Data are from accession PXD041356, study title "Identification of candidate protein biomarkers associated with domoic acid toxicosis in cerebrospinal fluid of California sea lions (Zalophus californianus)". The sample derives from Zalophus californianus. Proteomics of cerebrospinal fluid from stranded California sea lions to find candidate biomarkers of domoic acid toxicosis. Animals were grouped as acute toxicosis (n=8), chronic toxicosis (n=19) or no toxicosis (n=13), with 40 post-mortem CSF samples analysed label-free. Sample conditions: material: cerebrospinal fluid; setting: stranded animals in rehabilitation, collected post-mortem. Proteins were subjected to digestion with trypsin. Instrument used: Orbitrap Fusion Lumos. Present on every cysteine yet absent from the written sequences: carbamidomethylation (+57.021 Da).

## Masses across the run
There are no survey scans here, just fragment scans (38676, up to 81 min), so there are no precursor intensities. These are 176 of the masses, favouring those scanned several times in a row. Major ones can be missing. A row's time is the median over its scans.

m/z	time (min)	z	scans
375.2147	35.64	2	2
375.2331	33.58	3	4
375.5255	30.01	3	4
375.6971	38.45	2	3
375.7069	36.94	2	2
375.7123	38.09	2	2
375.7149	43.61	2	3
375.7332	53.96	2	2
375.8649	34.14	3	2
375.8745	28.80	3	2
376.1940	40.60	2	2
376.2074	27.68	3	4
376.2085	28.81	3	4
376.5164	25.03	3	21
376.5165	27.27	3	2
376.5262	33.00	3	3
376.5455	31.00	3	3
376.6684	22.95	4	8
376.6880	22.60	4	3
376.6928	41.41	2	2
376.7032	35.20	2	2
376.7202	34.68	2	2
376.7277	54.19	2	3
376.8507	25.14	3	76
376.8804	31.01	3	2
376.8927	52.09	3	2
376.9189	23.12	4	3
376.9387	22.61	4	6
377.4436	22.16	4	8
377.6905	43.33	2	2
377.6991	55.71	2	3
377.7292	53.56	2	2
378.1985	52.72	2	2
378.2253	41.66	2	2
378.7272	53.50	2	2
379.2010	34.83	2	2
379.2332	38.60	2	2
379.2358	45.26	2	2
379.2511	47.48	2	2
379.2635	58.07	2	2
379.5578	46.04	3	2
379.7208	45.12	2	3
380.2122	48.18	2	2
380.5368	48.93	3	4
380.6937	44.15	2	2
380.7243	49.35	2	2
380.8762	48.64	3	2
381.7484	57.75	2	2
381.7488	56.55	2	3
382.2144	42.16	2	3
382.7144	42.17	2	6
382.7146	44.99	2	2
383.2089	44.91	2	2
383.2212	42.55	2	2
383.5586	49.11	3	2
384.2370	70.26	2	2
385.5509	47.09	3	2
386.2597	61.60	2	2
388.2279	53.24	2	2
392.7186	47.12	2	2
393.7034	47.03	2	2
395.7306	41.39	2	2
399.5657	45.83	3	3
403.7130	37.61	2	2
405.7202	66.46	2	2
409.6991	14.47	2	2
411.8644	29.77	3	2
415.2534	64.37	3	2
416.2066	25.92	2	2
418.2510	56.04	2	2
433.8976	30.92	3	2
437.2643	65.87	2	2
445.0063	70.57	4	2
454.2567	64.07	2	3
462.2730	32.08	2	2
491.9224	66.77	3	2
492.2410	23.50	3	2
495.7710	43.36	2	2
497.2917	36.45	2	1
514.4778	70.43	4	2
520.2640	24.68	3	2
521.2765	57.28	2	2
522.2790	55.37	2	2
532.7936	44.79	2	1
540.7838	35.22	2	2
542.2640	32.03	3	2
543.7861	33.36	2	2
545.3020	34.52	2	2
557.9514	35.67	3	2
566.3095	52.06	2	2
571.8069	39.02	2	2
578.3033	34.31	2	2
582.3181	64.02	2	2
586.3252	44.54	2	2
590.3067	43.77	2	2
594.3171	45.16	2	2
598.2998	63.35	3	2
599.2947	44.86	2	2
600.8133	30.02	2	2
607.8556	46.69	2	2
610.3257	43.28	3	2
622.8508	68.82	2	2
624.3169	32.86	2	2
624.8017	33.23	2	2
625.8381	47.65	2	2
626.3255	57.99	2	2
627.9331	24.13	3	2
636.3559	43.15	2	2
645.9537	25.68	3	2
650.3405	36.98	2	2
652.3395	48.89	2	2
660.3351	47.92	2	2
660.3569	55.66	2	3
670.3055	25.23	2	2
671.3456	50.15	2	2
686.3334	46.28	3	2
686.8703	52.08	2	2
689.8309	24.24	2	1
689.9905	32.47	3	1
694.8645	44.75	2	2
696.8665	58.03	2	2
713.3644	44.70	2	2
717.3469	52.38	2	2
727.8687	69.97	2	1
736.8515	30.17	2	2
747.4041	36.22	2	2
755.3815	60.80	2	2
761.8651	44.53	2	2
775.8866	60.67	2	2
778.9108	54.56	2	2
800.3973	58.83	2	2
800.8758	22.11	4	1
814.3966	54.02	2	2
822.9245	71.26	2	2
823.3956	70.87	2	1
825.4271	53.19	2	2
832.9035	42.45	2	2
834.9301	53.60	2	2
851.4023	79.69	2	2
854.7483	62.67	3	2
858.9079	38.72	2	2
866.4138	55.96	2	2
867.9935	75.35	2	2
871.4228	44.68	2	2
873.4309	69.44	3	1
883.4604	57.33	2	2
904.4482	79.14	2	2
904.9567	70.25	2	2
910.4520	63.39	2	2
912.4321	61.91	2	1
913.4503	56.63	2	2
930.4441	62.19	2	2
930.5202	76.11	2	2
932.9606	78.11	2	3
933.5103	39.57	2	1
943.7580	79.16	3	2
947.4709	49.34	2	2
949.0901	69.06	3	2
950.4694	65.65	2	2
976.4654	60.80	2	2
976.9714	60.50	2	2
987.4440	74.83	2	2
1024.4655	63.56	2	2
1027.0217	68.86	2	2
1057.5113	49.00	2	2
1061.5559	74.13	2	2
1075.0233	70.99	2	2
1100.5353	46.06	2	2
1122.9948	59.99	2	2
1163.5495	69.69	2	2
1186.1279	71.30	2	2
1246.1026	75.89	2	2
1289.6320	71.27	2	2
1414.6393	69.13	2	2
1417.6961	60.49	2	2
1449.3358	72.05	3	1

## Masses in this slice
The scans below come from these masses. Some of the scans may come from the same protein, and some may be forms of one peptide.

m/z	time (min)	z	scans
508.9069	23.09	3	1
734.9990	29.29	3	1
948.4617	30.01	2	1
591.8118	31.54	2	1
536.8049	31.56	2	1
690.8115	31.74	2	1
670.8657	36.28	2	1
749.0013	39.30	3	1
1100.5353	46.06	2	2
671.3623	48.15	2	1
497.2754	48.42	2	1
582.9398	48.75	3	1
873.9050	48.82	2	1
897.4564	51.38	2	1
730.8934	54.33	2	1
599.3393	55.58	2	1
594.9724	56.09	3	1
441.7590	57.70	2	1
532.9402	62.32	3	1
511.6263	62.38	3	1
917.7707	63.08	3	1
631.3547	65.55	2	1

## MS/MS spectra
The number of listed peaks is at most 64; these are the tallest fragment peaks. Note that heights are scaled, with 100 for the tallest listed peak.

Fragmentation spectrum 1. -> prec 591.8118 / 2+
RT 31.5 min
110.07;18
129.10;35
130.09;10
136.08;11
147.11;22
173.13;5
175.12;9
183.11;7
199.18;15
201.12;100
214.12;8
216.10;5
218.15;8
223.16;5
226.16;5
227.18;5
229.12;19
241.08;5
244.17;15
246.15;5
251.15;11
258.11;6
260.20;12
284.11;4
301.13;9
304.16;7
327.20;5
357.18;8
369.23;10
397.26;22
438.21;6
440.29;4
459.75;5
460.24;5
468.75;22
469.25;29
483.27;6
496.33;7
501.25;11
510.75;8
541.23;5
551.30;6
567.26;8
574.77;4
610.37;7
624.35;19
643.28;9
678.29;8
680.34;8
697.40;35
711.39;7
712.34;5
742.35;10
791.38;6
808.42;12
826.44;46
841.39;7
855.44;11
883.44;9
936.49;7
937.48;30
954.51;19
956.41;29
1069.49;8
Possible peptides: {"QEVETLQAHK": "high"}
From: Unconventional myosin-XVIIIb isoform X1 (MYO18B, A0A6P9FDT7)
Assigned peaks: 110.07 = imm H, 129.10 = y(1)-H2O, 130.09 = y(1)-NH3, 147.11 = y(1), 241.08 = b(2)-NH3, 258.11 = b(2), 357.18 = b(3), 483.27 = y(4), 697.40 = y(6), 826.44 = y(7)

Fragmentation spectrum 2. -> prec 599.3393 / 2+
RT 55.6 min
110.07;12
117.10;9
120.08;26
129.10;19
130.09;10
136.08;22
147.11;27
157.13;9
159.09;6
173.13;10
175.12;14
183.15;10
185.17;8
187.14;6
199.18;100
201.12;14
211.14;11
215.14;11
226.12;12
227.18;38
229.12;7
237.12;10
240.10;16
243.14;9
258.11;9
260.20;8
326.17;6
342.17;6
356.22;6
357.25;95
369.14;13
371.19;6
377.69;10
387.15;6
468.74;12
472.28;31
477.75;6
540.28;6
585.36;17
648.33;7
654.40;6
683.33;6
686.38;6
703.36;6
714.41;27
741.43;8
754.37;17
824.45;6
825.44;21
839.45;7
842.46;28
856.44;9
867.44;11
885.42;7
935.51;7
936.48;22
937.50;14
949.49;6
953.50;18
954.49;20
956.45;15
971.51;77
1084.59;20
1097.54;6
Possible peptides: {"LLEQEIDPLK": "high"}
From: Kynurenine--oxoglutarate transaminase 1 (KYAT1, A0A6J2EZ51)
Assigned peaks: 129.10 = y(1)-H2O, 130.09 = y(1)-NH3, 147.11 = y(1), 183.15 = int PL-CO, 199.18 = a(2), 201.12 = int ID-CO, 211.14 = int PL, 215.14 = int LE-CO, 227.18 = b(2), 229.12 = int ID, 240.10 = int EQ-H2O, 243.14 = int LE, 258.11 = int EQ, 260.20 = y(2), 326.17 = int IDP, 356.22 = b(3), 357.25 = y(3), 369.14 = int EQE-H2O, 371.19 = int LEQ, 387.15 = int EQE, 472.28 = y(4), 477.75 = y(8)-NH3^2, 585.36 = y(5), 714.41 = y(6), 824.45 = y(7)-H2O, 825.44 = y(7)-NH3, 842.46 = y(7), 953.50 = y(8)-H2O, 954.49 = y(8)-H2O iso1, 971.51 = y(8), 1084.59 = y(9)

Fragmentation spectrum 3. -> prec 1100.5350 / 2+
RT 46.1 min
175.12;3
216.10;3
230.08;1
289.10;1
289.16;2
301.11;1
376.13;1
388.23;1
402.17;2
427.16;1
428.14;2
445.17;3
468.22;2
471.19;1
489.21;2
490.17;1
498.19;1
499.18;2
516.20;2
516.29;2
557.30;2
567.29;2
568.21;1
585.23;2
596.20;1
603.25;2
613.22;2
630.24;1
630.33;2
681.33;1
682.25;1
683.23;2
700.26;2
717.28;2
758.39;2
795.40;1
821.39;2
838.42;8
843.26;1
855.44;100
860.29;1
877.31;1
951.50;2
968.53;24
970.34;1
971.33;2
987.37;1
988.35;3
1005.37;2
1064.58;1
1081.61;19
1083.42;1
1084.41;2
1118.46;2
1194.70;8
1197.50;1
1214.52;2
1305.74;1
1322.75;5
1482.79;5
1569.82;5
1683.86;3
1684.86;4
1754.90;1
Possible peptides: unidentified
Some peaks fit a peptide that may have been co-isolated: NTNDANSCQIIIPQNQVNR (2+), giving 175.12 = y(1), 216.10 = b(2), 289.16 = y(2), 388.23 = y(3), 445.17 = b(4), 516.20 = b(5), 516.29 = y(4), 630.24 = b(6), 630.33 = y(5), 717.28 = b(7), 758.39 = y(6), 855.44 = y(7), 877.31 = b(8), 968.53 = y(8), 1005.37 = b(9), 1081.61 = y(9), 1118.46 = b(10), 1194.70 = y(10), 1322.75 = y(11), 1482.79 = y(12), 1569.82 = y(13), 1683.86 = y(14), 1754.90 = y(15)

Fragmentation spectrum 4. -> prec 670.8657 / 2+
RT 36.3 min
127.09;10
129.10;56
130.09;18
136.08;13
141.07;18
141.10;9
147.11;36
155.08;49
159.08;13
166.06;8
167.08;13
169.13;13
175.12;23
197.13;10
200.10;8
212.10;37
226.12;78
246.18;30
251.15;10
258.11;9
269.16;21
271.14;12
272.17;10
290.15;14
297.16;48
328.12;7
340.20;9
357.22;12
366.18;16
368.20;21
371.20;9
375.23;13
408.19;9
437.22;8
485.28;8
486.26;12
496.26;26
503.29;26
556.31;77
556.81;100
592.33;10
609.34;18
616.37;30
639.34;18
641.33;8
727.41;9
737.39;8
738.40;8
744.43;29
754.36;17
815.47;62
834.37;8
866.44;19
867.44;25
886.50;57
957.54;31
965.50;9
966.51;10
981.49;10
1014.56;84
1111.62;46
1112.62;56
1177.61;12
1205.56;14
Possible peptides: {"ASAPGAAAQIQEVK": "high"}
From: Anion exchange protein (SLC4A1, A0A6J2FKI6)
Assigned peaks: 127.09 = int PG-CO, 129.10 = y(1)-H2O, 130.09 = y(1)-NH3, 141.07 = b(2)-H2O, 147.11 = y(1), 155.08 = int PG, 159.08 = b(2), 200.10 = int AQ, 212.10 = b(3)-H2O, 226.12 = int APG, 246.18 = y(2), 258.11 = int QE, 271.14 = int AAQ, 297.16 = int APGA, 357.22 = y(3)-H2O, 366.18 = b(5)-H2O, 368.20 = int PGAAA, 371.20 = int IQE, 375.23 = y(3), 437.22 = b(6)-H2O, 485.28 = y(4)-H2O, 486.26 = y(4)-NH3, 496.26 = int PGAAAQ, 503.29 = y(4), 556.31 = y(11)^2, 556.81 = y(11)^2 iso1, 616.37 = y(5), 727.41 = y(6)-NH3, 744.43 = y(6), 815.47 = y(7), 886.50 = y(8), 957.54 = y(9), 966.51 = b(11), 1014.56 = y(10), 1111.62 = y(11), 1112.62 = y(11) iso1

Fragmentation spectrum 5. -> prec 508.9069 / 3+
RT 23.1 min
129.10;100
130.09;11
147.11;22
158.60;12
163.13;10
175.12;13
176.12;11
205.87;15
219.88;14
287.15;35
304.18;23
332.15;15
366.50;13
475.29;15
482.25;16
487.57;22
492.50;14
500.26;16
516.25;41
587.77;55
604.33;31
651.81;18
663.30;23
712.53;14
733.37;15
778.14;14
Possible peptides: {"FRPDM[+15.9949]EEEEAKK": "high"}
From: Proteasome subunit beta (PSMB7, A0A6J2EWI9)
Assigned peaks: 129.10 = y(1)-H2O, 130.09 = y(1)-NH3, 147.11 = y(1), 287.15 = b(2)-NH3, 304.18 = b(2), 332.15 = b(5)^2, 475.29 = y(4), 487.57 = prec-CH4SO^3, 516.25 = b(4), 604.33 = y(5), 663.30 = b(5), 733.37 = y(6)

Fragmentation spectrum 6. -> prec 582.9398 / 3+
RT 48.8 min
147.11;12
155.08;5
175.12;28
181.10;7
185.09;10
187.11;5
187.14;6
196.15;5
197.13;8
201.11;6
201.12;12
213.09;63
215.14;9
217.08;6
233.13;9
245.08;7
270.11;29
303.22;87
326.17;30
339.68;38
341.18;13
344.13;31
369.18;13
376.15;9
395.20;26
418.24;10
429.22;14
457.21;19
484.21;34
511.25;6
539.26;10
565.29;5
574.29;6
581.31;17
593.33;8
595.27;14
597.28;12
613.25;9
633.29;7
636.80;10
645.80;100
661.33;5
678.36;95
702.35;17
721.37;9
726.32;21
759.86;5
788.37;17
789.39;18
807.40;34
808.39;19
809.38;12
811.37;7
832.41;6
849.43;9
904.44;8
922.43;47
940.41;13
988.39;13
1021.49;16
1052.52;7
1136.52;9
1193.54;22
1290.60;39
Possible peptides: {"MPDLPGDVDEPYDKR": "high"}
From: Kynurenine--oxoglutarate transaminase 1 (KYAT1, A0A6J2EZ51)
Assigned peaks: 155.08 = int PG, 175.12 = y(1), 185.09 = int PD-CO, 201.11 = a(2), 213.09 = int PD, 217.08 = int DE-CO, 245.08 = int DE, 270.11 = int PGD, 303.22 = y(2), 326.17 = int PDL, 339.68 = y(5)^2, 344.13 = b(3), 369.18 = int PGDV, 376.15 = int PYD, 395.20 = y(6)-H2O^2, 418.24 = y(3), 429.22 = a(4), 457.21 = b(4), 484.21 = int PGDVD, 511.25 = y(8)^2, 539.26 = y(14)^3, 581.31 = y(4), 595.27 = int PDLPGD, 597.28 = y(10)^2, 613.25 = int PGDVDE, 636.80 = y(11)-H2O^2, 645.80 = y(11)^2, 661.33 = y(5)-NH3, 678.36 = y(5), 702.35 = y(12)^2, 726.32 = b(7), 759.86 = y(13)^2, 789.39 = y(6)-H2O, 807.40 = y(6), 808.39 = y(14)^2, 922.43 = y(7), 940.41 = b(9), 1021.49 = y(8), 1136.52 = y(9), 1193.54 = y(10), 1290.60 = y(11)

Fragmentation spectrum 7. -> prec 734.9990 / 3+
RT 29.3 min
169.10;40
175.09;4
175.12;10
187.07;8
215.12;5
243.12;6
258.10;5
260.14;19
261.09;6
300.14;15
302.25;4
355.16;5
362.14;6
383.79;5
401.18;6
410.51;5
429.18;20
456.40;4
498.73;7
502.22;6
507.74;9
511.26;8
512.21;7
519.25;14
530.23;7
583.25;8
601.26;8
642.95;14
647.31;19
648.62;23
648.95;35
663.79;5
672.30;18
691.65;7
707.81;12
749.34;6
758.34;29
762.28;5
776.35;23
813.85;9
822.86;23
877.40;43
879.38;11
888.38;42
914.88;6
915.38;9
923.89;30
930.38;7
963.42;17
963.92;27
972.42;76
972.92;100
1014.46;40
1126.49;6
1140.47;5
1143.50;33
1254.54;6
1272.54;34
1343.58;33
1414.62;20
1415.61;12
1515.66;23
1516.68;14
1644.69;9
Possible peptides: {"MKPAMETAAEEHTEQSQER": "high"}
From: Neuronal membrane glycoprotein M6-b isoform X1 (GPM6B, A0A6J2E8V9)
Assigned peaks: 169.10 = int PA, 175.12 = y(1), 243.12 = b(2)-NH3, 260.14 = b(2), 261.09 = int ME, 300.14 = int PAM, 429.18 = int PAME, 498.73 = y(8)-H2O^2, 507.74 = y(8)^2, 519.25 = y(4), 530.23 = int PAMET, 601.26 = int PAMETA, 647.31 = y(5), 648.62 = y(17)^3, 648.95 = y(17)^3 iso1, 663.79 = b(12)^2, 672.30 = y(11)^2, 707.81 = y(12)^2, 758.34 = y(13)^2, 776.35 = y(6), 813.85 = y(14)-H2O^2, 822.86 = y(14)^2, 877.40 = y(7), 879.38 = y(15)-H2O^2, 888.38 = y(15)^2, 914.88 = y(16)-H2O^2, 915.38 = y(16)-NH3^2, 923.89 = y(16)^2, 963.42 = y(17)-H2O^2, 963.92 = y(17)-NH3^2, 972.42 = y(17)^2, 972.92 = y(17)^2 iso1, 1014.46 = y(8), 1143.50 = y(9), 1254.54 = y(10)-H2O, 1272.54 = y(10), 1343.58 = y(11), 1414.62 = y(12), 1515.66 = y(13), 1644.69 = y(14)

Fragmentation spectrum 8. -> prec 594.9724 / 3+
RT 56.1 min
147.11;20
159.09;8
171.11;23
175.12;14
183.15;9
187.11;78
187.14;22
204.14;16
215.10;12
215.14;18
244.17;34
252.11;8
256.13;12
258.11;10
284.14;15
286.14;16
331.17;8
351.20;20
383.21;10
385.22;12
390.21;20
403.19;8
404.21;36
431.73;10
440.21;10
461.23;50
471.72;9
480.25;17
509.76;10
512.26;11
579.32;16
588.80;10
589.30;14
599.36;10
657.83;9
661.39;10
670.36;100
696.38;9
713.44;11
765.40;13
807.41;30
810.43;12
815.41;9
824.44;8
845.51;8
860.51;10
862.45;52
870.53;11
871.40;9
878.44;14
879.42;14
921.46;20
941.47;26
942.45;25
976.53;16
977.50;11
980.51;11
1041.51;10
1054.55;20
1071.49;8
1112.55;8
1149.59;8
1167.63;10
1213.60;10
Possible peptides: {"RLDGIDHNPWVEFGK": "high"}
From: Kynurenine--oxoglutarate transaminase 1 (KYAT1, A0A6J2EZ51)
Assigned peaks: 147.11 = y(1), 159.09 = imm W, 171.11 = int GI, 187.11 = y(2)-NH3, 204.14 = y(2), 252.11 = int HN, 284.14 = int PW, 286.14 = int LDG, 351.20 = y(3), 383.21 = int PWV, 385.22 = b(3), 404.21 = b(7)^2, 431.73 = y(7)^2, 461.23 = b(8)^2, 480.25 = y(4), 509.76 = b(9)^2, 512.26 = int PWVE, 579.32 = y(5), 589.30 = prec-NH3^3, 670.36 = b(6), 765.40 = y(6), 807.41 = b(7), 862.45 = y(7), 921.46 = b(8)

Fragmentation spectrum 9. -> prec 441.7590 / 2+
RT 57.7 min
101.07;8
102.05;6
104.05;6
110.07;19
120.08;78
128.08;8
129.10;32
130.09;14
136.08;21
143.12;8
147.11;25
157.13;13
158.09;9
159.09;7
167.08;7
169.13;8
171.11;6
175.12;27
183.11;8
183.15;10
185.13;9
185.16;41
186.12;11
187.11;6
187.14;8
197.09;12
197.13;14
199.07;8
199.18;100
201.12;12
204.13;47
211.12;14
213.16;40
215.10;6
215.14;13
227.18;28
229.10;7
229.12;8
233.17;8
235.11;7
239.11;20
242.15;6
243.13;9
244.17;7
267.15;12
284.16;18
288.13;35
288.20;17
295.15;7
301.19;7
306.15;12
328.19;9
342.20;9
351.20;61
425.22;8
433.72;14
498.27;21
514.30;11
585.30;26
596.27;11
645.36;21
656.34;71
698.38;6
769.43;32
Possible peptides: {"ILASFFGK": "high"}
From: Kynurenine--oxoglutarate transaminase 1 (KYAT1, A0A6J2EZ51)
Assigned peaks: 120.08 = imm F, 129.10 = y(1)-H2O, 130.09 = y(1)-NH3, 147.11 = y(1), 157.13 = int LA-CO, 185.13 = int LA, 186.12 = y(2)-H2O, 187.11 = y(2)-NH3, 199.18 = a(2), 204.13 = y(2), 227.18 = b(2), 235.11 = int SF, 267.15 = int FF-CO, 288.13 = int ASF-H2O, 295.15 = int FF, 306.15 = int ASF, 351.20 = y(3), 498.27 = y(4), 514.30 = b(5)-H2O, 585.30 = y(5), 656.34 = y(6), 769.43 = y(7)

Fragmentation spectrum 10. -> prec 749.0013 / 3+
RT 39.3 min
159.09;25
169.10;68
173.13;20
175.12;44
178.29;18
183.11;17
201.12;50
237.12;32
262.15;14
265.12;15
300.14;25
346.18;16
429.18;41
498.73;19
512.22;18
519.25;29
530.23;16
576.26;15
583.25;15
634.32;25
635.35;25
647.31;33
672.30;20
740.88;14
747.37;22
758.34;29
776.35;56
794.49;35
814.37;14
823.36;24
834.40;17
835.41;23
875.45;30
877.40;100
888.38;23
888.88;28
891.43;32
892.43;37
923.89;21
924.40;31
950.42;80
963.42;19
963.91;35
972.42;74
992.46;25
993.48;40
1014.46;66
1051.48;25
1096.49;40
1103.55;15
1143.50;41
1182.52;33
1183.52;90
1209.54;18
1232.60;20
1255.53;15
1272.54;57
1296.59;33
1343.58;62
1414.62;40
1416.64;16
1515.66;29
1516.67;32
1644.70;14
Against scan 7, this peptide measures about 42.01 Da heavier. Shared peaks include that scan's y(11), y(12), y(13), y(13)^2, y(14), y(15)^2, y(16)^2 and y(17)^2.
Possible peptides: {"[+42.0106]-MKPAMETAAEEHTEQSQER": "fairly high"}
From: Neuronal membrane glycoprotein M6-b isoform X1 (GPM6B, A0A6J2E8V9)
Assigned peaks: 169.10 = int PA, 175.12 = y(1), 300.14 = int PAM, 429.18 = int PAME, 498.73 = y(8)-H2O^2, 519.25 = y(4), 530.23 = int PAMET, 647.31 = y(5), 758.34 = y(13)^2, 776.35 = y(6), 877.40 = y(7), 888.38 = y(15)^2, 888.88 = y(15)^2 iso1, 923.89 = y(16)^2, 924.40 = y(16)^2 iso1, 963.42 = y(17)-H2O^2, 963.91 = y(17)-NH3^2, 972.42 = y(17)^2, 1014.46 = y(8), 1143.50 = y(9), 1272.54 = y(10), 1343.58 = y(11), 1414.62 = y(12), 1515.66 = y(13), 1516.67 = y(13) iso1, 1644.70 = y(14)

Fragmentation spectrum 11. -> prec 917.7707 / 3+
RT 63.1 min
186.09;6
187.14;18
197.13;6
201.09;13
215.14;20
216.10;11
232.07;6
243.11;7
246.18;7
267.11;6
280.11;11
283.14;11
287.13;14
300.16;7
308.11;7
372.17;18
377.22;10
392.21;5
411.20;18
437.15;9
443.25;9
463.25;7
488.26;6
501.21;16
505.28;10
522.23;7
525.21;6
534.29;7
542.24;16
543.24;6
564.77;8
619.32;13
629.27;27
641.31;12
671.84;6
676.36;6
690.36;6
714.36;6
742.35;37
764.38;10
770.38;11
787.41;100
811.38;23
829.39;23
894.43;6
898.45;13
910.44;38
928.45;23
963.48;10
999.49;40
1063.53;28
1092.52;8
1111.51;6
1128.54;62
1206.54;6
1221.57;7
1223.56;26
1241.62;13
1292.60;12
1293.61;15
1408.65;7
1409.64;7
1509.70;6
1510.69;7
Possible peptides: no reliable match
Some peaks fit a peptide that may have been co-isolated: AYHEQLSVAEITNACFEPANQMVK (3+), giving 246.18 = y(2), 372.17 = b(3), 377.22 = y(3), 501.21 = b(4), 505.28 = y(4), 619.32 = y(5), 629.27 = b(5), 690.36 = y(6), 742.35 = b(6), 787.41 = y(7), 829.39 = b(7), 928.45 = b(8), 999.49 = b(9), 1063.53 = y(9), 1128.54 = b(10), 1223.56 = y(10), 1241.62 = b(11)

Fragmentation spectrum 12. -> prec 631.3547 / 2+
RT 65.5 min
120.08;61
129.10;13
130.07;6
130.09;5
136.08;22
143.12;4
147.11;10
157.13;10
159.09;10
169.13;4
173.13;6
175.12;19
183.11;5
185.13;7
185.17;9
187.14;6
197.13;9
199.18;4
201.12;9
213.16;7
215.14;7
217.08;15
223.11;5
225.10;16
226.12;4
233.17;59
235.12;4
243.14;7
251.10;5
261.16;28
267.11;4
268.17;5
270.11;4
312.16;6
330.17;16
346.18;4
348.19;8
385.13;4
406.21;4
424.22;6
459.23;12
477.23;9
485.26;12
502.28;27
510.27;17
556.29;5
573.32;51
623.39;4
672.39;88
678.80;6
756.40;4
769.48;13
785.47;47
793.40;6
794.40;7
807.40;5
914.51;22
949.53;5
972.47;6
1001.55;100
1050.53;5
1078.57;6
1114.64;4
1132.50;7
Possible peptides: {"FLSEIVAPVMR": "high"}
From: Prenylcysteine oxidase 1 (PCYOX1, A0A6J2FDY0)
Assigned peaks: 120.08 = imm F, 169.13 = int PV-CO, 173.13 = int LS-CO, 175.12 = y(1), 183.11 = int LS-H2O, 185.17 = int IV-CO, 197.13 = int PV, 201.12 = int LS, 213.16 = int IV, 215.14 = int EI-CO, 217.08 = int SE, 233.17 = a(2), 243.14 = int EI, 261.16 = b(2), 268.17 = int VAP, 348.19 = b(3), 459.23 = b(4)-H2O, 477.23 = b(4), 485.26 = y(4)-NH3, 502.28 = y(4), 556.29 = y(5)-NH3, 573.32 = y(5), 672.39 = y(6), 785.47 = y(7), 914.51 = y(8), 1001.55 = y(9), 1114.64 = y(10)

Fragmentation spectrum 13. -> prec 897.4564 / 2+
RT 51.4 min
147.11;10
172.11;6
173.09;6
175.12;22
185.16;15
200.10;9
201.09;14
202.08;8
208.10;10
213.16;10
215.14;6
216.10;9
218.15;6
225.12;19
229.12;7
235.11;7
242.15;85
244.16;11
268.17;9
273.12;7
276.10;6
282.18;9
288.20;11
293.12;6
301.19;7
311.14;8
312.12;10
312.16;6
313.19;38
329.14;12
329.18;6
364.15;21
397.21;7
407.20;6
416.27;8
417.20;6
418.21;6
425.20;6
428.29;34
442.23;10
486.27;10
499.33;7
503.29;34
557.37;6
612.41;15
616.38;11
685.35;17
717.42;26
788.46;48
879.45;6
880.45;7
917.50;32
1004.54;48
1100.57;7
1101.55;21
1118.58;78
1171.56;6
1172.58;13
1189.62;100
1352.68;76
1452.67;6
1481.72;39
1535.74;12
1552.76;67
Possible peptides: {"LQAEYANSEATISQLR": "high"}
From: Early endosome antigen 1 (EEA1, A0A6P9FM45)
Assigned peaks: 172.11 = int QA-CO, 173.09 = int AT, 175.12 = y(1), 200.10 = int QA, 201.09 = int AE, 202.08 = int NS, 215.14 = int TI, 216.10 = int SQ, 225.12 = b(2)-NH3, 235.11 = int YA, 242.15 = b(2), 273.12 = int ANS, 288.20 = y(2), 311.14 = int QAE-H2O, 313.19 = b(3), 329.14 = int QAE, 364.15 = int AEY, 425.20 = b(4)-NH3, 442.23 = b(4), 486.27 = y(4)-NH3, 503.29 = y(4), 616.38 = y(5), 717.42 = y(6), 788.46 = y(7), 917.50 = y(8), 1004.54 = y(9), 1100.57 = y(10)-H2O, 1101.55 = y(10)-NH3, 1118.58 = y(10), 1172.58 = y(11)-NH3, 1189.62 = y(11), 1352.68 = y(12), 1481.72 = y(13), 1535.74 = y(14)-NH3, 1552.76 = y(14)

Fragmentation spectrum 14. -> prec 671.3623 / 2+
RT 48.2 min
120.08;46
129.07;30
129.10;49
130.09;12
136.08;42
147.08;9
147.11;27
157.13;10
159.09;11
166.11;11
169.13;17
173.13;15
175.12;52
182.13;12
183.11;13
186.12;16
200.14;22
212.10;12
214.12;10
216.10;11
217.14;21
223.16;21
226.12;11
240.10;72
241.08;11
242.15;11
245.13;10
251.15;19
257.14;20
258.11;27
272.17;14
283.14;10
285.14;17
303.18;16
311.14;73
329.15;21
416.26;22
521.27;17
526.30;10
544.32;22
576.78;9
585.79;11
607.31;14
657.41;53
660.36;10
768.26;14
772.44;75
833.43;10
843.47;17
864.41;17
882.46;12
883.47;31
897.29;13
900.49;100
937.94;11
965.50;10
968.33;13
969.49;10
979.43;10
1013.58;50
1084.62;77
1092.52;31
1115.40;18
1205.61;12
Possible peptides: {"EQALQDLQLQR": "high"}
From: Early endosome antigen 1 (EEA1, A0A6P9FM45)
Assigned peaks: 175.12 = y(1), 240.10 = b(2)-H2O, 241.08 = b(2)-NH3, 242.15 = int LQ, 258.11 = b(2), 303.18 = y(2), 311.14 = b(3)-H2O, 329.15 = b(3), 416.26 = y(3), 544.32 = y(4), 657.41 = y(5), 772.44 = y(6), 883.47 = y(7)-NH3, 900.49 = y(7), 1013.58 = y(8), 1084.62 = y(9)

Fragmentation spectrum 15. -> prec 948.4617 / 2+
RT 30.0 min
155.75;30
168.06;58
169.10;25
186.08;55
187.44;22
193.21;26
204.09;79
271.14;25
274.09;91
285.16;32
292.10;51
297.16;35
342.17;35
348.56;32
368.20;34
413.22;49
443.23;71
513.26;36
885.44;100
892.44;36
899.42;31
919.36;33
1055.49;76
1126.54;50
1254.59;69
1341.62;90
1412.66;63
Possible peptides: {"GAAAAAAASGAAGGGGGAGAGAPGGGR": "fairly high"}
From: Integrator complex subunit 3 isoform X1 (INTS3, A0A6J2EMC3)
Assigned peaks: 271.14 = b(4), 285.16 = int AAAA, 297.16 = int AGAP, 342.17 = b(5), 413.22 = b(6), 443.23 = y(5), 1055.49 = y(15), 1126.54 = b(17), 1254.59 = b(19), 1341.62 = y(19), 1412.66 = y(20)

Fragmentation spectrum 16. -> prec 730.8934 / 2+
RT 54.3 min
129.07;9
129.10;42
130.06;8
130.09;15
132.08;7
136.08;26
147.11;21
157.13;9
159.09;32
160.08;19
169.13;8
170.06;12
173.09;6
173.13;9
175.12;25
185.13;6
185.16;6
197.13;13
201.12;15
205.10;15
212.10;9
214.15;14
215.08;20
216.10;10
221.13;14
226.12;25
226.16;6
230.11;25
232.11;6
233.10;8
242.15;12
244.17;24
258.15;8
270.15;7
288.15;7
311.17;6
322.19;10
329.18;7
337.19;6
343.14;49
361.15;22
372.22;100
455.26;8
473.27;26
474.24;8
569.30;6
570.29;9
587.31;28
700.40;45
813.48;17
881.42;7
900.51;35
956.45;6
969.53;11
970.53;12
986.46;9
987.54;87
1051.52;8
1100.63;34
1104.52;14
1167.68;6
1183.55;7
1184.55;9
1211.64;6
Possible peptides: {"MTQLSSILNTPQK": "high"}
From: Acrosin (CFI, A0A6J2DFX3)
Assigned peaks: 129.10 = y(1)-H2O, 130.09 = y(1)-NH3, 147.11 = y(1), 173.13 = int LS-CO, 201.12 = int LS, 205.10 = a(2), 212.10 = int TQ-H2O, 214.15 = int QL-CO, 215.08 = b(2)-H2O, 216.10 = int NT, 226.12 = int PQ, 230.11 = int TQ, 233.10 = b(2), 242.15 = int QL, 258.15 = y(2)-NH3, 270.15 = int LSS-H2O, 288.15 = int LSS, 311.17 = int QLS-H2O, 329.18 = int QLS, 343.14 = b(3)-H2O, 361.15 = b(3), 372.22 = y(3), 455.26 = y(4)-H2O, 473.27 = y(4), 474.24 = b(4), 569.30 = y(5)-H2O, 570.29 = y(5)-NH3, 587.31 = y(5), 700.40 = y(6), 813.48 = y(7), 900.51 = y(8), 969.53 = y(9)-H2O, 970.53 = y(9)-NH3, 987.54 = y(9), 1100.63 = y(10)

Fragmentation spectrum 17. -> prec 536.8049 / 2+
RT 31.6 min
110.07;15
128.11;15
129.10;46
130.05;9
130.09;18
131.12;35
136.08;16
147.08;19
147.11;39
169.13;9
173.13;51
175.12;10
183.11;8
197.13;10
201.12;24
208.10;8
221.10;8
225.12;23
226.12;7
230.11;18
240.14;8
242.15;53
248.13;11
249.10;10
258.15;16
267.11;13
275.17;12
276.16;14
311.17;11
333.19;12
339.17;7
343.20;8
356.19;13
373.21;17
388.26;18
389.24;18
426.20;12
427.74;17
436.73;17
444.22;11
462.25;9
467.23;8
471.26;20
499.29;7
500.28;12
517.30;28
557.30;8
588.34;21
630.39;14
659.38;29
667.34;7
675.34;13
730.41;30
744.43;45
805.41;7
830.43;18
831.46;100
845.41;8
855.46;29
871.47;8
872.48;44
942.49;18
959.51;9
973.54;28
Possible peptides: {"IQTAAAELQK": "high"}
From: Early endosome antigen 1 (EEA1, A0A6P9FM45)
Assigned peaks: 129.10 = y(1)-H2O, 130.09 = y(1)-NH3, 147.11 = y(1), 225.12 = b(2)-NH3, 242.15 = b(2), 258.15 = y(2)-NH3, 275.17 = y(2), 343.20 = b(3), 388.26 = y(3), 471.26 = y(9)-H2O^2, 499.29 = y(4)-H2O, 500.28 = y(4)-NH3, 517.30 = y(4), 588.34 = y(5), 659.38 = y(6), 667.34 = b(7)-H2O, 730.41 = y(7), 831.46 = y(8), 942.49 = y(9)-NH3

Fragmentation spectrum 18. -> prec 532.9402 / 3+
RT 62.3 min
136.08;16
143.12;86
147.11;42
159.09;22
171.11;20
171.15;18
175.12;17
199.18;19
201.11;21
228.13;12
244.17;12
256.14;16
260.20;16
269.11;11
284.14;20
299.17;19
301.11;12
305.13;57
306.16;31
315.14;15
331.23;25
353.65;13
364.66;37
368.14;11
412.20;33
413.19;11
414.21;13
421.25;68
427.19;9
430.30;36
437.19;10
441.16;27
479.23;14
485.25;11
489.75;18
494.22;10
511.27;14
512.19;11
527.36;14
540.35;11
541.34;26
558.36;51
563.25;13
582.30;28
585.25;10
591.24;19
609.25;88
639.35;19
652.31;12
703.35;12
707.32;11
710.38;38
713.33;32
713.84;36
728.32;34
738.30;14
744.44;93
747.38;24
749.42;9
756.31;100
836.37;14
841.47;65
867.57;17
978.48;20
Possible peptides: {"PAHMGDFPWQVAIK": "high"}
From: Acrosin (CFI, A0A6J2DFX3)
Assigned peaks: 143.12 = int VA-CO, 147.11 = y(1), 159.09 = imm W, 171.11 = int VA, 228.13 = int QV, 256.14 = int PW-CO, 260.20 = y(2), 269.11 = int HM, 284.14 = int PW, 299.17 = int QVA, 305.13 = b(6)^2, 306.16 = b(3), 315.14 = int WQ, 331.23 = y(3), 412.20 = int PWQ, 414.21 = int WQV, 421.25 = y(7)^2, 427.19 = b(8)^2, 430.30 = y(4), 437.19 = b(4), 441.16 = int HMGD, 485.25 = int WQVA, 494.22 = b(5), 511.27 = int PWQV, 541.34 = y(5)-NH3, 558.36 = y(5), 582.30 = int PWQVA, 591.24 = b(6)-H2O, 609.25 = b(6), 728.32 = a(7), 738.30 = b(7)-H2O, 744.44 = y(6), 756.31 = b(7)

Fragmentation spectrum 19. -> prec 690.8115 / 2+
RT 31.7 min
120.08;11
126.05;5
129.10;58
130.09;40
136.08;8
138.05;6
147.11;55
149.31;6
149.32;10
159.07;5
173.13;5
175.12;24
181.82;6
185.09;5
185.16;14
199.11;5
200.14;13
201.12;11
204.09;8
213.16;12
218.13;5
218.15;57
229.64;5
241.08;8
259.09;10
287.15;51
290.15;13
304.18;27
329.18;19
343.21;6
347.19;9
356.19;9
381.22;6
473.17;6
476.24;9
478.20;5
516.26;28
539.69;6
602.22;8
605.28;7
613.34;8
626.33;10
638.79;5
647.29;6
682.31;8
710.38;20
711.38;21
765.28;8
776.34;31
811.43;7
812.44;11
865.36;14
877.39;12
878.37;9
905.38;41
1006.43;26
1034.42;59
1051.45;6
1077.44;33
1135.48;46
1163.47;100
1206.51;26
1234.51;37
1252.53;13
Against scan 5, the neutral mass is about 144.09 Da lighter. Recurring here: scan 5's b(2), b(4) and y(1).
Possible peptides: {"FRPDMEEEEAK": "high"}
From: Proteasome subunit beta (PSMB7, A0A6J2EWI9)
Assigned peaks: 120.08 = imm F, 129.10 = y(1)-H2O, 130.09 = y(1)-NH3, 147.11 = y(1), 200.14 = y(2)-H2O, 201.12 = y(2)-NH3, 218.15 = y(2), 241.08 = int EE-H2O, 259.09 = int EE, 287.15 = b(2)-NH3, 304.18 = b(2), 329.18 = y(3)-H2O, 347.19 = y(3), 473.17 = int PDME, 476.24 = y(4), 516.26 = b(4), 605.28 = y(5), 647.29 = b(5), 776.34 = b(6), 865.36 = y(7), 877.39 = a(7), 905.38 = b(7), 1006.43 = a(8), 1034.42 = b(8), 1077.44 = y(9), 1135.48 = a(9), 1163.47 = b(9), 1206.51 = a(10), 1234.51 = b(10)

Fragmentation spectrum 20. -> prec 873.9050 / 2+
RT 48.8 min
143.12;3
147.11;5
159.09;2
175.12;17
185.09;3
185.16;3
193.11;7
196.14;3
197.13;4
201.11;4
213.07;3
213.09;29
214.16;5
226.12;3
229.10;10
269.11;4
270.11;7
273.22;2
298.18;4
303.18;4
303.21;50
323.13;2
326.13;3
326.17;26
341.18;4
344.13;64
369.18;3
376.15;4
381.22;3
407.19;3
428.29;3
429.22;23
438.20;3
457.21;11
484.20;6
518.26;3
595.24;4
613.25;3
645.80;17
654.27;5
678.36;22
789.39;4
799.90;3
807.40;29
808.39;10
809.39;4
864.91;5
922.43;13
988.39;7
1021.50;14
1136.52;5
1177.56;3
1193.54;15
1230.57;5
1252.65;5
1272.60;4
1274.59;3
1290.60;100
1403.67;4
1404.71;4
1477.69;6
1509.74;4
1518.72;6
Same neutral mass as scan 6, at another charge and at about the same time. Shared peaks include that scan's y(6), y(7), y(8), y(9), y(10), y(11), y(11)^2 and y(14)^2.
Possible peptides: {"MPDLPGDVDEPYDKR": "high"}
From: Kynurenine--oxoglutarate transaminase 1 (KYAT1, A0A6J2EZ51)
Assigned peaks: 175.12 = y(1), 185.09 = int PD-CO, 201.11 = a(2), 213.09 = int PD, 229.10 = b(2), 270.11 = int PGD, 303.21 = y(2), 326.17 = int PDL, 344.13 = b(3), 369.18 = int PGDV, 376.15 = int PYD, 407.19 = int YDK, 429.22 = a(4), 457.21 = b(4), 484.20 = int PGDVD, 613.25 = int PGDVDE, 645.80 = y(11)^2, 678.36 = y(5), 789.39 = y(6)-H2O, 807.40 = y(6), 808.39 = y(14)^2, 864.91 = prec-H2O^2, 922.43 = y(7), 1021.50 = y(8), 1136.52 = y(9), 1193.54 = y(10), 1272.60 = y(11)-H2O, 1290.60 = y(11), 1403.67 = y(12), 1518.72 = y(13)

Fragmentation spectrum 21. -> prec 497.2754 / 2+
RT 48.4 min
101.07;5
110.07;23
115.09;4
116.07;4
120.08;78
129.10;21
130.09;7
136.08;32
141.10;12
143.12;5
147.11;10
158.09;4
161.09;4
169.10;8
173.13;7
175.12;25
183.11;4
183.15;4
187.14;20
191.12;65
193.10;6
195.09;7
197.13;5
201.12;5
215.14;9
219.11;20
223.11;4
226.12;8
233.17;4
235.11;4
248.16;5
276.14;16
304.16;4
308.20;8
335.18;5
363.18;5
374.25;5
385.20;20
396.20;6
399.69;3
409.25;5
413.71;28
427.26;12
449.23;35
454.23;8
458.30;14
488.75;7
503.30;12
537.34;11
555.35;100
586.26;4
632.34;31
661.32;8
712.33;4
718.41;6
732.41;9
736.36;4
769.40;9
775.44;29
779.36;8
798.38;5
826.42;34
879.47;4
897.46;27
Possible peptides: {"AFGYPPLTK": "high"}
From: Kynurenine--oxoglutarate transaminase 1 (KYAT1, A0A6J2EZ51)
Assigned peaks: 120.08 = imm F, 129.10 = y(1)-H2O, 130.09 = y(1)-NH3, 136.08 = imm Y, 147.11 = y(1), 187.14 = int LT-CO, 191.12 = a(2), 197.13 = int LT-H2O, 215.14 = int LT, 219.11 = b(2), 248.16 = y(2), 276.14 = b(3), 308.20 = int PPL, 409.25 = int PPLT, 458.30 = y(4), 537.34 = y(5)-H2O, 555.35 = y(5), 718.41 = y(6), 775.44 = y(7)

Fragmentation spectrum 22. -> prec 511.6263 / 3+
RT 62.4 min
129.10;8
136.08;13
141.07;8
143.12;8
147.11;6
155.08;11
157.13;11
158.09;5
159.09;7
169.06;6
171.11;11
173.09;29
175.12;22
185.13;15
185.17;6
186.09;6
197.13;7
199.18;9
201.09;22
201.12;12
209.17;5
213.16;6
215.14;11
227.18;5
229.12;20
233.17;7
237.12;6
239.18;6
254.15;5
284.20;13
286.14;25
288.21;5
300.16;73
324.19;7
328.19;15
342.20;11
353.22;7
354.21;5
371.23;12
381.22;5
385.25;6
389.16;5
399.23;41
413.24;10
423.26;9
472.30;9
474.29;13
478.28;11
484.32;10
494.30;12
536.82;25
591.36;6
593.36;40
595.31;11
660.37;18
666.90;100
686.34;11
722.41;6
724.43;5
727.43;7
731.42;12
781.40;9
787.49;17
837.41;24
Possible peptides: {"AEFLERPVLGFVR": "high"}
From: Anion exchange protein (SLC4A1, A0A6J2FKI6)
Assigned peaks: 158.09 = y(1)-NH3, 173.09 = a(2), 175.12 = y(1), 201.09 = b(2), 472.30 = y(8)^2, 478.28 = y(4), 536.82 = y(9)^2, 591.36 = y(5), 593.36 = y(10)^2, 666.90 = y(11)^2, 722.41 = y(12)-H2O^2, 731.42 = y(12)^2, 787.49 = y(7)

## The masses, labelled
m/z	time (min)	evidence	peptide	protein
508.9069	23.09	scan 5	FRPDM[+15.9949]EEEEAKK	PSMB7
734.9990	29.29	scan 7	MKPAMETAAEEHTEQSQER	GPM6B
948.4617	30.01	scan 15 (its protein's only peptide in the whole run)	GAAAAAAASGAAGGGGGAGAGAPGGGR	INTS3 (rests on one peptide)
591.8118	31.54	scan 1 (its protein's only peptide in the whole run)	QEVETLQAHK	MYO18B (rests on one peptide)
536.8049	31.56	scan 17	IQTAAAELQK	EEA1
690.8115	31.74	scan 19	FRPDMEEEEAK	PSMB7
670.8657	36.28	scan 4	ASAPGAAAQIQEVK	SLC4A1
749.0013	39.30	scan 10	[+42.0106]-MKPAMETAAEEHTEQSQER	GPM6B
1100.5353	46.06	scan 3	no label	-
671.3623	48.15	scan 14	EQALQDLQLQR	EEA1
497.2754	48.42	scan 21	AFGYPPLTK	KYAT1
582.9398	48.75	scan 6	MPDLPGDVDEPYDKR	KYAT1
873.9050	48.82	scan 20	MPDLPGDVDEPYDKR	KYAT1
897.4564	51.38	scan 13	LQAEYANSEATISQLR	EEA1
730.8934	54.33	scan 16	MTQLSSILNTPQK	CFI
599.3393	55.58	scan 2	LLEQEIDPLK	KYAT1
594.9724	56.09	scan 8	RLDGIDHNPWVEFGK	KYAT1
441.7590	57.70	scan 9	ILASFFGK	KYAT1
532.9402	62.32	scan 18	PAHMGDFPWQVAIK	CFI
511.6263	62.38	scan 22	AEFLERPVLGFVR	SLC4A1
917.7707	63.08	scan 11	no label	-
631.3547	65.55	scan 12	FLSEIVAPVMR	PCYOX1

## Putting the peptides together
- Scans 2, 6, 8, 9, 20 and 21: 5 peptides of Kynurenine--oxoglutarate transaminase 1 (KYAT1, A0A6J2EZ51). These scans cover residues 43-57, 100-126 and 385-399 of its 458 residues.
- Scans 4 and 22: 2 peptides of Anion exchange protein (SLC4A1, A0A6J2FKI6). These scans cover residues 265-277 and 781-794 of its 949 residues.
- Scans 5 and 19: 2 peptides of Proteasome subunit beta (PSMB7, A0A6J2EWI9). These scans cover residues 185-196 of its 277 residues.
- Scans 13, 14 and 17: 3 peptides of Early endosome antigen 1 (EEA1, A0A6P9FM45). These scans cover residues 257-272, 781-791 and 868-877 of its 1445 residues.
- Scans 16 and 18: 2 peptides of Acrosin (CFI, A0A6J2DFX3). These scans cover residues 58-70 and 398-411 of its 635 residues.